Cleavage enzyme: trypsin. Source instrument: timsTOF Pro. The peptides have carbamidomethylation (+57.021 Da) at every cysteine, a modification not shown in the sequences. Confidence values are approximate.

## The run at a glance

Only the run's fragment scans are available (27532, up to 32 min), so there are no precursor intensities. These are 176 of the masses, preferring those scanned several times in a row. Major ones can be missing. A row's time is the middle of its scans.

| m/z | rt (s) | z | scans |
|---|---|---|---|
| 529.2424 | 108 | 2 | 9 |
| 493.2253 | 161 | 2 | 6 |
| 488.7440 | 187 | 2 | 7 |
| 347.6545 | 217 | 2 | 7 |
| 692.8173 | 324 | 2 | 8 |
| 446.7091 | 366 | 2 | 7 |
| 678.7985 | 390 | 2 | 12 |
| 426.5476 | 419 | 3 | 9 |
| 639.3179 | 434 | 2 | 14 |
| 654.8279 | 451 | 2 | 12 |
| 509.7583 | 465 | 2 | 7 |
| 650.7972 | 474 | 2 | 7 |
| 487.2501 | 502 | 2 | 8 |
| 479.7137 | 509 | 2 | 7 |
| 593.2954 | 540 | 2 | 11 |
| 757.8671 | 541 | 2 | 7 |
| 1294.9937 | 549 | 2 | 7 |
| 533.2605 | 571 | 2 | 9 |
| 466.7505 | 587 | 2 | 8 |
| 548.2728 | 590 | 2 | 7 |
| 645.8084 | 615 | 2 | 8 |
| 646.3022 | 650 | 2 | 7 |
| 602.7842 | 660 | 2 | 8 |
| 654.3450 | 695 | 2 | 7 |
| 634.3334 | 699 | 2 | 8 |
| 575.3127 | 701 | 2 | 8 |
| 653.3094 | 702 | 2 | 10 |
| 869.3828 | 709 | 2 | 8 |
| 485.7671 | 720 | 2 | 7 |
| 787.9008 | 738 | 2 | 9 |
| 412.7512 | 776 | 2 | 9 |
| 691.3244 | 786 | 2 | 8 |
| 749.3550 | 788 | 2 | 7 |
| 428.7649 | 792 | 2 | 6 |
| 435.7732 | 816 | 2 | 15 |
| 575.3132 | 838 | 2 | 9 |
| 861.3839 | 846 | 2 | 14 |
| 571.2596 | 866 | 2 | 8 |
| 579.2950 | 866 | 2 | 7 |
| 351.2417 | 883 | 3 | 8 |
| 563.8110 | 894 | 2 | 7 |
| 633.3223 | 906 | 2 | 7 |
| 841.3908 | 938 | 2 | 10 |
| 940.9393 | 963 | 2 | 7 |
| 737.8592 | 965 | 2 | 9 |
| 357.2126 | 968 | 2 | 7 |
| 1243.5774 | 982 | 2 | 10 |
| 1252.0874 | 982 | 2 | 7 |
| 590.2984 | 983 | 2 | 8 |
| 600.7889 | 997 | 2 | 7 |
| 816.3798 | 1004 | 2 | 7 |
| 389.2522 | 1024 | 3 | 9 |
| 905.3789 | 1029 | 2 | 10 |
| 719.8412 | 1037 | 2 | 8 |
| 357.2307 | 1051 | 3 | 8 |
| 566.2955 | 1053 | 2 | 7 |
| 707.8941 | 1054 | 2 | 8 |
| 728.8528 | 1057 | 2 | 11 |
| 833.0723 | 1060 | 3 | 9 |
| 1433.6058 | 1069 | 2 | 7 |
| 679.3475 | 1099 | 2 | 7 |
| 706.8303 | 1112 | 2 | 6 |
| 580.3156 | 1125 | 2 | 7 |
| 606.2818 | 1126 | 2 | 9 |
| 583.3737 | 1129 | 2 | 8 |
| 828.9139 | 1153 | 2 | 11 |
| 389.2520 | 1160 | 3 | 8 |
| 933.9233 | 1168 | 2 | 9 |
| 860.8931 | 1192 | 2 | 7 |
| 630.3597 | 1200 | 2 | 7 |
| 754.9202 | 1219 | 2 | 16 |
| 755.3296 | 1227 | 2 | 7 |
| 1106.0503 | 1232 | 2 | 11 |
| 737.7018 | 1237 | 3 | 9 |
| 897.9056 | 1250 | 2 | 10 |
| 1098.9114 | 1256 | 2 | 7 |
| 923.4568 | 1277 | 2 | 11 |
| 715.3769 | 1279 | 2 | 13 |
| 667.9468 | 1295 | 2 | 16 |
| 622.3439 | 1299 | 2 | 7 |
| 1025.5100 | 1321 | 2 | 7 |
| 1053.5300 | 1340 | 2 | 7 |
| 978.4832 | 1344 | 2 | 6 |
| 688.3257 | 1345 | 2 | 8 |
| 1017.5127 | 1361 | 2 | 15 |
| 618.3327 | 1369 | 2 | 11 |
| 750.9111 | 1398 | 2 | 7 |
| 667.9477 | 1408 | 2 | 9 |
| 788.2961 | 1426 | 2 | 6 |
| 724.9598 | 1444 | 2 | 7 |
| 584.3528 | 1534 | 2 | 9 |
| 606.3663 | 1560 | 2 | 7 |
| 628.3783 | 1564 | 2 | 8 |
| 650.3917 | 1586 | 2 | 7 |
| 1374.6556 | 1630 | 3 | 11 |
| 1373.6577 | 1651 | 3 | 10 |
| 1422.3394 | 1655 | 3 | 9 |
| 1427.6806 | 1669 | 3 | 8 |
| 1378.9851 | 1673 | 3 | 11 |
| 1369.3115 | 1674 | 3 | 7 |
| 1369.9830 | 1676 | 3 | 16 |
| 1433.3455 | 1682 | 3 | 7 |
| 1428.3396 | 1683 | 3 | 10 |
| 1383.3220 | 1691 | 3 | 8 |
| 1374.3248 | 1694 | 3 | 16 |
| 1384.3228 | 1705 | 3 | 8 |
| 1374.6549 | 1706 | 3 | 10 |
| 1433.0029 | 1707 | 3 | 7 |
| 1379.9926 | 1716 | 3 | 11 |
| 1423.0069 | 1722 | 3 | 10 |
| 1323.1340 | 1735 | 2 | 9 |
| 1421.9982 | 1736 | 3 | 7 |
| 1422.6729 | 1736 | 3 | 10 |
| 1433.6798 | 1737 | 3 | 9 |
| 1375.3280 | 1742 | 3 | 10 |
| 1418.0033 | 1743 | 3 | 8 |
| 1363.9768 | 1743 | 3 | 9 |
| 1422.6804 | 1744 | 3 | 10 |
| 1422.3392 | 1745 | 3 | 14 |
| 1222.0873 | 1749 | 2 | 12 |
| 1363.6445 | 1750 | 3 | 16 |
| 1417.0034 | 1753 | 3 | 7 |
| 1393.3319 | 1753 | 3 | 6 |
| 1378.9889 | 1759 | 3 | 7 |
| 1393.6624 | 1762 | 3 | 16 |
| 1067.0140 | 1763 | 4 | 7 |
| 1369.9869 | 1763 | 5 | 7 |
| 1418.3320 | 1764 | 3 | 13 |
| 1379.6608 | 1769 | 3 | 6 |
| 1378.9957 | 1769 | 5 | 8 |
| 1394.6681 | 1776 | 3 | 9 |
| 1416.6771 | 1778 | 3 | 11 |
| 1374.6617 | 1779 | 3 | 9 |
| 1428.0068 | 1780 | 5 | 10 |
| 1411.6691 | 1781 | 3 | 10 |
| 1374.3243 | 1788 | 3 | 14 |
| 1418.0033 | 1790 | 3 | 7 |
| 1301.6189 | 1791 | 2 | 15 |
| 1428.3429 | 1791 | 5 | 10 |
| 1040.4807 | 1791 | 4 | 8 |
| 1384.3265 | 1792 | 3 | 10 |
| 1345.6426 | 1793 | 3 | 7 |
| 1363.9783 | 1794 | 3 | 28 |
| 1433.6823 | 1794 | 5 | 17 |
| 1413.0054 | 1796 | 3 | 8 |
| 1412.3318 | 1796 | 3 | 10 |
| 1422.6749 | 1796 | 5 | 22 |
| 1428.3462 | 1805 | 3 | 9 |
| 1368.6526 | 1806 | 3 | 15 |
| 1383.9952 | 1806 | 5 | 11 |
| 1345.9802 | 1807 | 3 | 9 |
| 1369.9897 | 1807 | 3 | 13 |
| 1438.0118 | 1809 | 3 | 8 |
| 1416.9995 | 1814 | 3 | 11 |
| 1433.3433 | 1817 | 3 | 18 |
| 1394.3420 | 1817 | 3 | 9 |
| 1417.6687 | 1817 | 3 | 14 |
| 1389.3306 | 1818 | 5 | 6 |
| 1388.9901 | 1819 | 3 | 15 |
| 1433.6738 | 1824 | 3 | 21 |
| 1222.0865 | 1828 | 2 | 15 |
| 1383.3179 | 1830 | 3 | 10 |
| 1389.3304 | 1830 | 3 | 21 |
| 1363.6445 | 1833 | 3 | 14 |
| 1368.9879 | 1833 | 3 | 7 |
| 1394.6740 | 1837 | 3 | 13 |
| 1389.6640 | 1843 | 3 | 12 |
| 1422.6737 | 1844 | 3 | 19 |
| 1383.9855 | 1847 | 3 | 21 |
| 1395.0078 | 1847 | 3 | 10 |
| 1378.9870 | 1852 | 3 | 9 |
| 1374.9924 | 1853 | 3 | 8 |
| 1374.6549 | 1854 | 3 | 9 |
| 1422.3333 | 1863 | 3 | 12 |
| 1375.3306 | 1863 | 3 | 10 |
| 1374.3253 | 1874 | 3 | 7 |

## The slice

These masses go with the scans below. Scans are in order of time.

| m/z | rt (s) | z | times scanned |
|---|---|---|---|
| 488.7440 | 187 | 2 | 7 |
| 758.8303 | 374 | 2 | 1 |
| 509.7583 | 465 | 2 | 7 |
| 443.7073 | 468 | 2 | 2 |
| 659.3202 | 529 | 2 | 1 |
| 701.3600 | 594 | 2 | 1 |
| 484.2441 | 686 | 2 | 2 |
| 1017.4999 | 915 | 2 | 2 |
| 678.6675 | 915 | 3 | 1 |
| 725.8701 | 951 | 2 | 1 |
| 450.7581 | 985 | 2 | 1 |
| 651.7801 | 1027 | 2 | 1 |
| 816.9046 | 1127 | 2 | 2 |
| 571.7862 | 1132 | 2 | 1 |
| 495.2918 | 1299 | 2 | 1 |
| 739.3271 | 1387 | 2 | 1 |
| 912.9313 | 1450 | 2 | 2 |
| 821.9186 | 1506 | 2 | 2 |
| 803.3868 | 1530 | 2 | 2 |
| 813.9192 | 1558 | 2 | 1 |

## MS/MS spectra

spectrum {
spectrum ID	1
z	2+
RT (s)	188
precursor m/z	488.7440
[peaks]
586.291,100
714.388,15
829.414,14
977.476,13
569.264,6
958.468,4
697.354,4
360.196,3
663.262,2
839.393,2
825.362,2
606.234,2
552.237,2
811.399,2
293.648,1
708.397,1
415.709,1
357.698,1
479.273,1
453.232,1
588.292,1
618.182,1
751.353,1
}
Fragment annotation: {"y5++": 293.648, "y6++": 357.698, "y3": 360.196, "y5-NH3": 569.264, "y5": 586.291, "y6-NH3": 697.354, "y6": 714.388, "y7-H2O": 811.399, "y7": 829.414}
Suggested sequence: FDKPENAR
Match confidence: confident

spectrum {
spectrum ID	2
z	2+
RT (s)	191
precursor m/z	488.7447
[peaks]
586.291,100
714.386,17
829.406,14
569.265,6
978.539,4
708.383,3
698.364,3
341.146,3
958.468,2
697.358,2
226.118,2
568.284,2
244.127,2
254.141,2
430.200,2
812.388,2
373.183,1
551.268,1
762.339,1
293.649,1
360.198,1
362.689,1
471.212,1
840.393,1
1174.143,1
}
The same precursor as scan 1 and at about the same time. Recurring here: scan 1's y3, y5, y5++, y6 and y7.
Fragment annotation: {"internal DK": 244.127, "y5++": 293.649, "internal PEN": 341.146, "y3": 360.198, "b3-H2O": 373.183, "y5-H2O": 568.284, "y5-NH3": 569.265, "y5": 586.291, "y6-NH3": 697.358, "y6": 714.386, "y7-NH3": 812.388, "y7": 829.406}
Suggested sequence: FDKPENAR
Match confidence: confident

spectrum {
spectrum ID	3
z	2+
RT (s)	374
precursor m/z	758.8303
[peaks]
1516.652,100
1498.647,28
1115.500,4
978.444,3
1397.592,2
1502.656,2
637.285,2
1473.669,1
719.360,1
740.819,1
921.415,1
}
Fragment annotation: {"y13++": 637.285, "y7": 719.360, "y9": 921.415, "y10": 978.444, "y11": 1115.500, "p": 1516.652}
Suggested sequence: ENGTHGSDSVESAAR
Match confidence: fairly confident

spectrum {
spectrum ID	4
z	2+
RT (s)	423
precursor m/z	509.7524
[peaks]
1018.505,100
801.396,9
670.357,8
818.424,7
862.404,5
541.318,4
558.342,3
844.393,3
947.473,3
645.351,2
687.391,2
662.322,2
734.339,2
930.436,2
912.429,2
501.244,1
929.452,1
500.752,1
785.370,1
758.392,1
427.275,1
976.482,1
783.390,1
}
Fragment annotation: {"y3-NH3": 427.275, "p-H2O++": 500.752, "p-NH3++": 501.244, "y4-NH3": 541.318, "y4": 558.342, "y5-NH3": 670.357, "y5": 687.391, "y6-NH3": 801.396, "y6": 818.424, "b7": 844.393, "y7-H2O": 929.452, "y7-NH3": 930.436, "y7": 947.473, "p": 1018.505}
Suggested sequence: AEMENLRR
Match confidence: confident

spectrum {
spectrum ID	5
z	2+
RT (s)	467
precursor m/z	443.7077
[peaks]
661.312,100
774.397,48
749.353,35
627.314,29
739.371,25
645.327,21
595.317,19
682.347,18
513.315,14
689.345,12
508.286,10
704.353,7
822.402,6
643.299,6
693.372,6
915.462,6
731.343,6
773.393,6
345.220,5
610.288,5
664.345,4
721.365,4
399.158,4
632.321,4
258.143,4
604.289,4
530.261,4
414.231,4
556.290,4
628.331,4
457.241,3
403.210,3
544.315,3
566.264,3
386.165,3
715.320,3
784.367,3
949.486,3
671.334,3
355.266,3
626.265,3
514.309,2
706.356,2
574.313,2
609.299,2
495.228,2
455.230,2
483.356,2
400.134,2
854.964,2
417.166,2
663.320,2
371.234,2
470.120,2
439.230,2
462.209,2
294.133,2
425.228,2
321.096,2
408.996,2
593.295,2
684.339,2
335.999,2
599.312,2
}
Fragment annotation: {"y3": 345.220, "y4": 508.286, "y5": 595.317, "y6-H2O": 664.345, "y6": 682.347, "y7-H2O": 721.365, "y7": 739.371}
Suggested sequence: M[Oxidation]GSSYGIR
Match confidence: confident

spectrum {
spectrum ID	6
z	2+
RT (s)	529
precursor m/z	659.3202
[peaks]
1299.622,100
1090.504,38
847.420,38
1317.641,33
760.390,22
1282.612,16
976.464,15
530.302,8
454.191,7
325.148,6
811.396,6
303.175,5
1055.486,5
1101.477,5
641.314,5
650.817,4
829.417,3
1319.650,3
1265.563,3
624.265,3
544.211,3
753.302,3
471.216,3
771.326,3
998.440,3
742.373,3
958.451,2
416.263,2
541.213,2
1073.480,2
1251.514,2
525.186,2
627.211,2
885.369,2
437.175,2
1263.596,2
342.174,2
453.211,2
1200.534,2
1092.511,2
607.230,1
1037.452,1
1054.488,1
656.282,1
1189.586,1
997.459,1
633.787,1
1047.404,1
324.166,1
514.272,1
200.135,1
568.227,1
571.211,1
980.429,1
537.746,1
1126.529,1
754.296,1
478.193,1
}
Fragment annotation: {"a2": 200.135, "y3": 303.175, "b3-H2O": 324.166, "b3-NH3": 325.148, "b3": 342.174, "y4": 416.263, "b4-H2O": 453.211, "b4-NH3": 454.191, "b4": 471.216, "y5": 530.302, "y7-H2O": 742.373, "y7": 760.390, "y8-H2O": 829.417, "y8": 847.420, "y9-H2O": 958.451, "y9": 976.464, "b9-H2O": 997.459, "b9-NH3": 998.440, "y10-NH3": 1073.480, "y10": 1090.504}
Suggested sequence: QVNESTENIGAR
Match confidence: confident

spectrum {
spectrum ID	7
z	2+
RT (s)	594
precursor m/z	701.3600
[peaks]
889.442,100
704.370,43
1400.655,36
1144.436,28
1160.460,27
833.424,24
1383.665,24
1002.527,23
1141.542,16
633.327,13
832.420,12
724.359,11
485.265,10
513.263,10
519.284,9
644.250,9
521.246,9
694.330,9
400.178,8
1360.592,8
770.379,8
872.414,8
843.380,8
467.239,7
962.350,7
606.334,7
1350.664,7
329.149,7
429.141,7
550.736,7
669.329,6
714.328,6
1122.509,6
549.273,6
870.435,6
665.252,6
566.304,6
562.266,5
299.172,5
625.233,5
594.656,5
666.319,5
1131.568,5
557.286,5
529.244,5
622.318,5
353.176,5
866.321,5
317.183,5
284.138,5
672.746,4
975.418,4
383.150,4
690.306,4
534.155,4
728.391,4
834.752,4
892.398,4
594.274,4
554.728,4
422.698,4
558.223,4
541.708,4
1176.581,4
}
Fragment annotation: {"b4-NH3": 383.150, "b4": 400.178, "a5": 485.265, "b5": 513.263, "y5": 519.284, "y11-NH3++": 557.286, "y6": 633.327, "y7": 704.370, "y8": 832.420, "y9-NH3": 872.414, "y9": 889.442, "y10": 1002.527}
Suggested sequence: AAEQLGQANSAVSR
Match confidence: fairly confident

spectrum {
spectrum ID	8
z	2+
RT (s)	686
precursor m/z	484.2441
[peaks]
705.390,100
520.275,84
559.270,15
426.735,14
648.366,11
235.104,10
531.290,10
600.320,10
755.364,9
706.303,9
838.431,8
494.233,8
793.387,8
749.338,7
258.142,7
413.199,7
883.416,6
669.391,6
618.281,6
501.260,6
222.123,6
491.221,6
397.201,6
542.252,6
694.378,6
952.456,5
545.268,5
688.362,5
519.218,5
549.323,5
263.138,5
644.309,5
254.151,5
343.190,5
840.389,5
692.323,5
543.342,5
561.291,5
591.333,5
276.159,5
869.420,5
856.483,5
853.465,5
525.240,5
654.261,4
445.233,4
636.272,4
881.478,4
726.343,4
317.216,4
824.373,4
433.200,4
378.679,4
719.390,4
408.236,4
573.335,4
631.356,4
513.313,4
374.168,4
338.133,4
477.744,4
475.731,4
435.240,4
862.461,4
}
Fragment annotation: {"a2": 235.104, "y2-H2O": 258.142, "y2": 276.159, "internal PFE": 374.168, "y7++": 426.735, "p-NH3++": 475.731, "y4": 520.275, "b5": 545.268, "y5-NH3": 631.356, "y5": 648.366, "y6-NH3": 688.362, "y6": 705.390}
Suggested sequence: DFGKPFEK
Match confidence: confident

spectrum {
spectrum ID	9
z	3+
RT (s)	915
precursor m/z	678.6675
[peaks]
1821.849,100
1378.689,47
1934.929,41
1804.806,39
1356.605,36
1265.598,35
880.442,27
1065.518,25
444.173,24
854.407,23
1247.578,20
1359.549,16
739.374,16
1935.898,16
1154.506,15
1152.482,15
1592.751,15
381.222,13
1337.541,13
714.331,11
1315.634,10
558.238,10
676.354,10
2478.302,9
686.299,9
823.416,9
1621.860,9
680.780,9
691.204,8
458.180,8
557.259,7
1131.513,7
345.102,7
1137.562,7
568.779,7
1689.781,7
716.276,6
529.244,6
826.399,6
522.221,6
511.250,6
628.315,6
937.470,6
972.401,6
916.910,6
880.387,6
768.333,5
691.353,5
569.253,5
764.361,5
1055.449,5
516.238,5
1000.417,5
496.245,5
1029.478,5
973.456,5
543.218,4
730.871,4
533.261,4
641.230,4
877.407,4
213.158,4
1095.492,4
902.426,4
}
Fragment annotation: {"b2": 213.158, "internal NDD": 345.102, "y3": 381.222, "internal NDDV": 444.173, "y9-NH3++": 496.245, "y10++": 533.261, "b5": 557.259, "y11++": 568.779, "y6": 676.354, "y14-NH3++": 730.871, "y14++": 739.374, "y7": 823.416, "y16++": 854.407, "y8": 880.442, "y17-H2O++": 902.426, "y10": 1065.518, "b11-NH3": 1137.562, "y12-H2O": 1247.578, "y12": 1265.598, "y13": 1378.689, "y15": 1592.751, "y16-H2O": 1689.781, "y17-NH3": 1804.806, "y17": 1821.849, "y18": 1934.929}
Suggested sequence: VINDDVIEAGQGFGTHPHK
Match confidence: confident

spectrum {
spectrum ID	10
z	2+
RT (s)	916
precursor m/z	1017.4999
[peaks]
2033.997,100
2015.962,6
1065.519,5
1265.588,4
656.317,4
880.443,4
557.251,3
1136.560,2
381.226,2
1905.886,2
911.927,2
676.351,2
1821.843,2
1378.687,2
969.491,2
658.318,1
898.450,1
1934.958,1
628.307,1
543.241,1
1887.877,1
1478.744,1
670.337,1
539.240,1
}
The same neutral mass as scan 9, in a different charge state and at about the same time. The peaks in common include that scan's y3, y6, y8, y10, y12, y13, y17 and y18.
Fragment annotation: {"y3": 381.226, "b5-H2O": 539.240, "b5": 557.251, "b6": 656.317, "y6": 676.351, "y8": 880.443, "b8": 898.450, "b9": 969.491, "y10": 1065.519, "y11": 1136.560, "y12": 1265.588, "y13": 1378.687, "y17": 1821.843, "b18": 1887.877, "y18": 1934.958, "p": 2033.997}
Suggested sequence: VINDDVIEAGQGFGTHPHK
Match confidence: confident

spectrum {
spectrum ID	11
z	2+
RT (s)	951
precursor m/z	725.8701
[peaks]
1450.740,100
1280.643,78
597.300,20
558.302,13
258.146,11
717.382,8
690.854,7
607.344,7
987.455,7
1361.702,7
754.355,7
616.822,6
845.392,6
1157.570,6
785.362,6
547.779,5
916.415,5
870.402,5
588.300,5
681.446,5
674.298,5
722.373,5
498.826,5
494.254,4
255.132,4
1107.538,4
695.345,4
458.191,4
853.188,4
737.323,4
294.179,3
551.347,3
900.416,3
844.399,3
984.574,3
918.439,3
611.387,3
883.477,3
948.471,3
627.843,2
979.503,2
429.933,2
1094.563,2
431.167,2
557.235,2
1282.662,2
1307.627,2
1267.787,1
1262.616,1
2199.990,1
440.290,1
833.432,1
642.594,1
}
Fragment annotation: {"b3": 258.146, "y2": 294.179, "y4": 494.254, "y9++": 547.779, "y10-H2O++": 588.300, "y10++": 597.300, "y5": 607.344, "y6": 722.373, "y7-NH3": 833.432, "b8": 844.399, "y8": 979.503, "b11": 1157.570, "y11-H2O": 1262.616, "y11": 1280.643, "y12-H2O": 1361.702, "p": 1450.740}
Suggested sequence: AVSVDEKDIEAFK
Match confidence: confident

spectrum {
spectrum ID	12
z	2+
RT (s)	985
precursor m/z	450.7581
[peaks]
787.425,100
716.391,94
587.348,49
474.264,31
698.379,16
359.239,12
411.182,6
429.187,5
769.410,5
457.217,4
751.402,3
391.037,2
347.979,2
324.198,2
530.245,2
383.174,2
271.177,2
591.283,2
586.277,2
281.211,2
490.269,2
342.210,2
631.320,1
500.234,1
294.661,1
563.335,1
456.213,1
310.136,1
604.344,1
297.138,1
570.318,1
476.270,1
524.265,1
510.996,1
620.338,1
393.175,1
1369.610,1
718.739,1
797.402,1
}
Fragment annotation: {"y2-NH3": 271.177, "y3-NH3": 342.210, "y3": 359.239, "y4": 474.264, "b5-H2O": 524.265, "y5-NH3": 570.318, "y5": 587.348, "y6-H2O": 698.379, "y6": 716.391, "y7-H2O": 769.410, "y7": 787.425}
Suggested sequence: LAELDALR
Match confidence: confident

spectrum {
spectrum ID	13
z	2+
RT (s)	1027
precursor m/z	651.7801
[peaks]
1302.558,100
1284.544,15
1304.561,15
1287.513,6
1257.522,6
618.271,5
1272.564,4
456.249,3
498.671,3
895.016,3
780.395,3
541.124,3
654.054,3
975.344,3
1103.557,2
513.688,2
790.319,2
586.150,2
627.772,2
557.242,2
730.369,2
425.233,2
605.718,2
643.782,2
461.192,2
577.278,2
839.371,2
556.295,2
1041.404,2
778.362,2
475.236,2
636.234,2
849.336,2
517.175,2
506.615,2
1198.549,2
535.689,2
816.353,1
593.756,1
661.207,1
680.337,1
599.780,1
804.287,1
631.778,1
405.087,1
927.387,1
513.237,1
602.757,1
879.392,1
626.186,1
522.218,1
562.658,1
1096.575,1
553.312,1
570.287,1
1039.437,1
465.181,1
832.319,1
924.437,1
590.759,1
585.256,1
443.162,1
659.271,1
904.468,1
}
Fragment annotation: nothing assigned
Suggested sequence: no peptide assigned

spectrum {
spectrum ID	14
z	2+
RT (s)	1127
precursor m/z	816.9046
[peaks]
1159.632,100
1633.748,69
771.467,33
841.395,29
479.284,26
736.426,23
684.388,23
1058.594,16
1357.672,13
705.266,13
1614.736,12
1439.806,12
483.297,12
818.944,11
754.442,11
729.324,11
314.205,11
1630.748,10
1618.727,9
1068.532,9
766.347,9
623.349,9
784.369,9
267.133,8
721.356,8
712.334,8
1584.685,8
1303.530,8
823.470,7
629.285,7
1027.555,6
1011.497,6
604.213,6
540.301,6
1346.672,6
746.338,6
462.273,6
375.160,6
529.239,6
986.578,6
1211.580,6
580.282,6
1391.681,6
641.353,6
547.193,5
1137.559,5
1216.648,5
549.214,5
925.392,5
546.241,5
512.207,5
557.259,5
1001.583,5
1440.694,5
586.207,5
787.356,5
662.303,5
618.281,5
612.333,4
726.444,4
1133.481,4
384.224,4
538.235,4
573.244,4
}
Fragment annotation: {"b4": 384.224, "b5": 483.297, "b7-H2O": 623.349, "b7": 641.353, "b8-H2O": 736.426, "b8": 754.442, "b9-H2O": 823.470, "y12-NH3": 1133.481, "b13-NH3": 1211.580, "b14": 1357.672, "b15-H2O": 1440.694}
Suggested sequence: AIAQVGTISANSDETVG
Match confidence: fairly confident

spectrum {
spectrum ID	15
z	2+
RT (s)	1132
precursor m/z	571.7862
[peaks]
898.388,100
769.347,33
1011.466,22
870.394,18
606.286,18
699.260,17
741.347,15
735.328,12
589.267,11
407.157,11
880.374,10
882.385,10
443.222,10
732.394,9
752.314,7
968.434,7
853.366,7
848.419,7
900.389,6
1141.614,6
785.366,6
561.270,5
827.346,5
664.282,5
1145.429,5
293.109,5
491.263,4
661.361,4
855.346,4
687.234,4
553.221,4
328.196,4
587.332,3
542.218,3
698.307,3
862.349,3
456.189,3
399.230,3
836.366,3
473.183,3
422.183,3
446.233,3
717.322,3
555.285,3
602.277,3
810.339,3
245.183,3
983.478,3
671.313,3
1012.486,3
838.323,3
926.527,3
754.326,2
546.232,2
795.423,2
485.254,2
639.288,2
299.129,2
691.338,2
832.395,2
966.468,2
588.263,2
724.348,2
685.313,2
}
Fragment annotation: {"y2": 245.183, "internal YE": 293.109, "b3": 328.196, "b4": 443.222, "b5": 606.286, "a6": 741.347, "b6-NH3": 752.314, "b6": 769.347, "a7": 870.394, "b7-H2O": 880.374, "b7": 898.388, "a8": 983.478, "b8": 1011.466}
Suggested sequence: AKQDYYEIL
Match confidence: confident

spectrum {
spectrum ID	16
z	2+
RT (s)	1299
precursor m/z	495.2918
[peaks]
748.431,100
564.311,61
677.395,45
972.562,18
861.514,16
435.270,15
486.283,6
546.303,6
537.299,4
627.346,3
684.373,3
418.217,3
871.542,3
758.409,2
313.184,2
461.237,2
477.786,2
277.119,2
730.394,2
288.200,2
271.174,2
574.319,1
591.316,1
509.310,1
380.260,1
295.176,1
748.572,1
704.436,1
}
Fragment annotation: {"y2-NH3": 271.174, "internal EF": 277.119, "y2": 288.200, "b3-H2O": 295.176, "b3": 313.184, "y3": 435.270, "internal AIEF": 461.237, "p-H2O++": 486.283, "b5-H2O": 537.299, "y4-H2O": 546.303, "y4": 564.311, "y5": 677.395, "b6-H2O": 684.373, "y6": 748.431, "y7": 861.514}
Suggested sequence: QLAIEFLR
Match confidence: confident

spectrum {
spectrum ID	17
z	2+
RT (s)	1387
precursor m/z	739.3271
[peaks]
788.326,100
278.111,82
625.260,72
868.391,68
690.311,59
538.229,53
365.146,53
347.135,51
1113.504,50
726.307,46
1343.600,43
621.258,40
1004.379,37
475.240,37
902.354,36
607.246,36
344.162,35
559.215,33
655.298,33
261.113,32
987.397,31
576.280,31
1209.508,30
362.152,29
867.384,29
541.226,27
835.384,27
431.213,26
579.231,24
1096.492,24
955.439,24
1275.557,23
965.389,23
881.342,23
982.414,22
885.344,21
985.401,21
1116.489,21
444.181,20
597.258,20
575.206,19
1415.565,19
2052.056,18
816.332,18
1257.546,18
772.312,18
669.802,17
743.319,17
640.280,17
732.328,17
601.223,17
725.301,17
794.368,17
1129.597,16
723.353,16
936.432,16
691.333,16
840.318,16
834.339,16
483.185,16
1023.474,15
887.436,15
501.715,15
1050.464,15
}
Fragment annotation: {"b2": 278.111, "b3-H2O": 347.135, "y3": 362.152, "b3": 365.146, "b4-H2O": 444.181, "y4": 475.240, "internal PYYN": 538.229, "y5": 576.280, "a5": 597.258, "b5-H2O": 607.246, "b5": 625.260, "b6": 788.326, "y7-H2O": 835.384, "b7-NH3": 885.344, "b7": 902.354, "b8-H2O": 985.401, "y9-NH3": 1096.492, "y9": 1113.504, "b9": 1116.489}
Suggested sequence: NYSPYYNTIDDL
Match confidence: confident

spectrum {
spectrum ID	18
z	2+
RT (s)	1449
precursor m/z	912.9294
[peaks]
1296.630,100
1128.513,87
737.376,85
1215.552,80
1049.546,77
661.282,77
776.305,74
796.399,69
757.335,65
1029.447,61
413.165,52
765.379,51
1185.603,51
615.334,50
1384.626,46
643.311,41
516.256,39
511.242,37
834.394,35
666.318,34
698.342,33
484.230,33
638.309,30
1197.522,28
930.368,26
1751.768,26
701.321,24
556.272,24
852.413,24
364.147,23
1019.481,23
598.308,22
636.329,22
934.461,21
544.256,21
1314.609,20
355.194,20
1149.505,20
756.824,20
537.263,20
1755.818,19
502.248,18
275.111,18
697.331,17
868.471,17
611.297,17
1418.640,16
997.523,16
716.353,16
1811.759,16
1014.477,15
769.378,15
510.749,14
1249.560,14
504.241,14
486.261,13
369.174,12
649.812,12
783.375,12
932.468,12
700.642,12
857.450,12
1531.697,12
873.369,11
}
Fragment annotation: {"b3": 364.147, "internal APAE": 369.174, "internal PAED": 413.165, "y4": 511.242, "b6": 661.282, "y6": 697.331, "b7": 776.305, "y7": 796.399, "b8": 873.369, "b9": 930.368, "b10": 1029.447, "y10": 1049.546, "b11": 1128.513, "b12-H2O": 1197.522, "b12": 1215.552, "b13-H2O": 1296.630, "b13": 1314.609}
Suggested sequence: EYAPAEDPGVVSVSEIY
Match confidence: confident

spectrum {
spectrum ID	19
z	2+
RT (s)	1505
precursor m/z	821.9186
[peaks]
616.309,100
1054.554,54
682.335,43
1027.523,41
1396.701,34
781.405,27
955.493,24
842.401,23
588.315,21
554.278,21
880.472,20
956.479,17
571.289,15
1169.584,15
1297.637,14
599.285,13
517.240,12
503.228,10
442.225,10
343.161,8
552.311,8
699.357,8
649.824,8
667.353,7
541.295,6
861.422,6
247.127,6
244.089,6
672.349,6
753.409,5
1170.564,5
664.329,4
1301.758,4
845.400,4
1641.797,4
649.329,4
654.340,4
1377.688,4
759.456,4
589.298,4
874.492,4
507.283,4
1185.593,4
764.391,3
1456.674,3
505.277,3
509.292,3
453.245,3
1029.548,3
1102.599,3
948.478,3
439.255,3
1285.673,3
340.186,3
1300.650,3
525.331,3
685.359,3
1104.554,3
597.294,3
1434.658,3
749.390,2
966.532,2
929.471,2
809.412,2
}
Fragment annotation: {"internal DQ": 244.089, "y2": 247.127, "internal LPE": 340.186, "internal VDQ": 343.161, "internal PELV": 439.255, "internal VDQV": 442.225, "b5": 503.228, "b6-CH4SO": 552.311, "internal PELVD": 554.278, "a6": 588.315, "b6-NH3": 599.285, "b6": 616.309, "internal PELVDQ": 682.335, "b8": 842.401, "b9": 955.493, "y9": 1027.523, "b10": 1054.554, "b11": 1169.584, "b12": 1297.637, "b13": 1396.701}
Suggested sequence: VM[Oxidation]GQALPELVDQVVE
Match confidence: confident

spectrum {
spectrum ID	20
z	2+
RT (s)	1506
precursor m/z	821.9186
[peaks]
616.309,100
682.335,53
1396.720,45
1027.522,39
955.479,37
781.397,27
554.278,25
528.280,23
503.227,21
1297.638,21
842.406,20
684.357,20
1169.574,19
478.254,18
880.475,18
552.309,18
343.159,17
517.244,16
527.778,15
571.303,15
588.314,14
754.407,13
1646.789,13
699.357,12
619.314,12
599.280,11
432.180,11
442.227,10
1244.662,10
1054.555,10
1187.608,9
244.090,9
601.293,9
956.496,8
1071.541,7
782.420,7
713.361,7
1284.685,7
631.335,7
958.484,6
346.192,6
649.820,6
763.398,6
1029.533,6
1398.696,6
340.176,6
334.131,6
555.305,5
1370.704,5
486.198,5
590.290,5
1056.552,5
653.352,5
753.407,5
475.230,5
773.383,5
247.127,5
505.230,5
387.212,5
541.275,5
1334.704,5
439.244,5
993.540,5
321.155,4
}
Same precursor as scan 19 and at about the same time. Shared peaks include scan 19's b8, b9, b10, b11, b12, b13, y2 and y9.
Fragment annotation: {"y2": 247.127, "internal VDQ": 343.159, "y3": 346.192, "b4": 432.180, "internal VDQV": 442.227, "a5": 475.230, "b5-NH3": 486.198, "b5": 503.227, "b6-CH4SO": 552.309, "internal PELVD": 554.278, "a6": 588.314, "b6-NH3": 599.280, "b6": 616.309, "internal PELVDQ": 682.335, "b7": 713.361, "b8": 842.406, "b9": 955.479, "y9": 1027.522, "b10": 1054.555, "b11": 1169.574, "b12": 1297.638, "b13": 1396.720}
Suggested sequence: VM[Oxidation]GQALPELVDQVVE
Match confidence: confident

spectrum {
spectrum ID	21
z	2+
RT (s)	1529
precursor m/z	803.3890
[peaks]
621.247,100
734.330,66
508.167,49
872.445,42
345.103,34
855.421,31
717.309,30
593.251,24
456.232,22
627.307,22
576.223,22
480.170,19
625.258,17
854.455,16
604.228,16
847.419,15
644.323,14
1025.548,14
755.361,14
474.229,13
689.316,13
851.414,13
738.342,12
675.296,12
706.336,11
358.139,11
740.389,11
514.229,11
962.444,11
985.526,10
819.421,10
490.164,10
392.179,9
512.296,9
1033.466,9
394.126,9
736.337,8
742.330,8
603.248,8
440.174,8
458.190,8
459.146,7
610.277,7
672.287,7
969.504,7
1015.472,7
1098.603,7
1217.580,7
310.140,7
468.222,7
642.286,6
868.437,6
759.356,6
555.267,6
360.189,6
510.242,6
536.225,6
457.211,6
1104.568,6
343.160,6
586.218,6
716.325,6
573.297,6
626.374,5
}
Fragment annotation: {"y3-NH3": 343.160, "b3": 345.103, "y3": 360.189, "internal DYL": 392.179, "internal DDY": 394.126, "y4-NH3": 457.211, "y4": 474.229, "a4": 480.170, "b4-H2O": 490.164, "b4": 508.167, "y5": 573.297, "a5": 593.251, "b5-H2O": 603.248, "b5-NH3": 604.228, "b5": 621.247, "y6-NH3": 627.307, "a6": 706.336, "b6-H2O": 716.325, "b6-NH3": 717.309, "b6": 734.330, "y7-NH3": 742.330, "y7": 759.356, "a7": 819.421, "b7": 847.419, "y8-NH3": 855.421, "y8": 872.445, "b8": 962.444, "y9": 985.526, "b9-H2O": 1015.472, "b9": 1033.466, "y10": 1098.603}
Suggested sequence: NDDYLILDAVNNQV
Match confidence: confident

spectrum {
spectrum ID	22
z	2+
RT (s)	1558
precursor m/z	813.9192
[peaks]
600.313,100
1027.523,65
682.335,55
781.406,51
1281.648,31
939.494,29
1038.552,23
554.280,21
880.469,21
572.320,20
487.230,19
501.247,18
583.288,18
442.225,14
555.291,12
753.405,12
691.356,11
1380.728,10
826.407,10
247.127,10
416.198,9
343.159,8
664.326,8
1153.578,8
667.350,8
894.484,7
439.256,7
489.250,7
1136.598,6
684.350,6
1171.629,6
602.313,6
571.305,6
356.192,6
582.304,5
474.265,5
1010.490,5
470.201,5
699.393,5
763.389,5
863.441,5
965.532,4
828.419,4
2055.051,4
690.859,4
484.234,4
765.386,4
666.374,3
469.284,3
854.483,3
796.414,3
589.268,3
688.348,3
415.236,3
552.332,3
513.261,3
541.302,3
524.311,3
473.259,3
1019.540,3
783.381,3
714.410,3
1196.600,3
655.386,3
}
Relative to scan 19, the neutral mass is about 16.00 Da lighter. The peaks in common include scan 19's y2 and y9. Moved by the same mass: that scan's b5 to 487.230, b6 to 600.313, b8 to 826.407, b9 to 939.494, b10 to 1038.552.
Fragment annotation: {"y2": 247.127, "internal VDQ": 343.159, "b4": 416.198, "internal VDQV": 442.225, "b5-NH3": 470.201, "y4": 474.265, "b5": 487.230, "internal PELVD": 554.280, "a6": 572.320, "b6-H2O": 582.304, "b6-NH3": 583.288, "y5": 589.268, "b6": 600.313, "internal PELVDQ": 682.335, "y6": 688.348, "b8": 826.407, "b9": 939.494, "y9-NH3": 1010.490, "y9": 1027.523, "b10": 1038.552, "b11": 1153.578, "b12": 1281.648, "b13": 1380.728}
Suggested sequence: VMGQALPELVDQVVE
Match confidence: confident

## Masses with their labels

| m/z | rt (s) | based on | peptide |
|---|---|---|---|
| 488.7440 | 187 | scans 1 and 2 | FDKPENAR |
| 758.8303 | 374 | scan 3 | ENGTHGSDSVESAAR |
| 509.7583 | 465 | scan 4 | AEMENLRR |
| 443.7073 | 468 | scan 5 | M[Oxidation]GSSYGIR |
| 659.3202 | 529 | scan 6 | QVNESTENIGAR |
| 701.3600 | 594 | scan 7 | AAEQLGQANSAVSR |
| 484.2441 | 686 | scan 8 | DFGKPFEK |
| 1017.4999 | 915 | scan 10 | VINDDVIEAGQGFGTHPHK |
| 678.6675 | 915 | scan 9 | VINDDVIEAGQGFGTHPHK |
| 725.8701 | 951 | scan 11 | AVSVDEKDIEAFK |
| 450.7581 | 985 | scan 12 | LAELDALR |
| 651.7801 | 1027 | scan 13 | no label |
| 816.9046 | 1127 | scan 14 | AIAQVGTISANSDETVG |
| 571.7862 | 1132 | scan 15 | AKQDYYEIL |
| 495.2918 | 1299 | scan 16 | QLAIEFLR |
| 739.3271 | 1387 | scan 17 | NYSPYYNTIDDL |
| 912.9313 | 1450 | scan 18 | EYAPAEDPGVVSVSEIY |
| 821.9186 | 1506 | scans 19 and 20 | VM[Oxidation]GQALPELVDQVVE |
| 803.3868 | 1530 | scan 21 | NDDYLILDAVNNQV |
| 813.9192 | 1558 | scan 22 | VMGQALPELVDQVVE |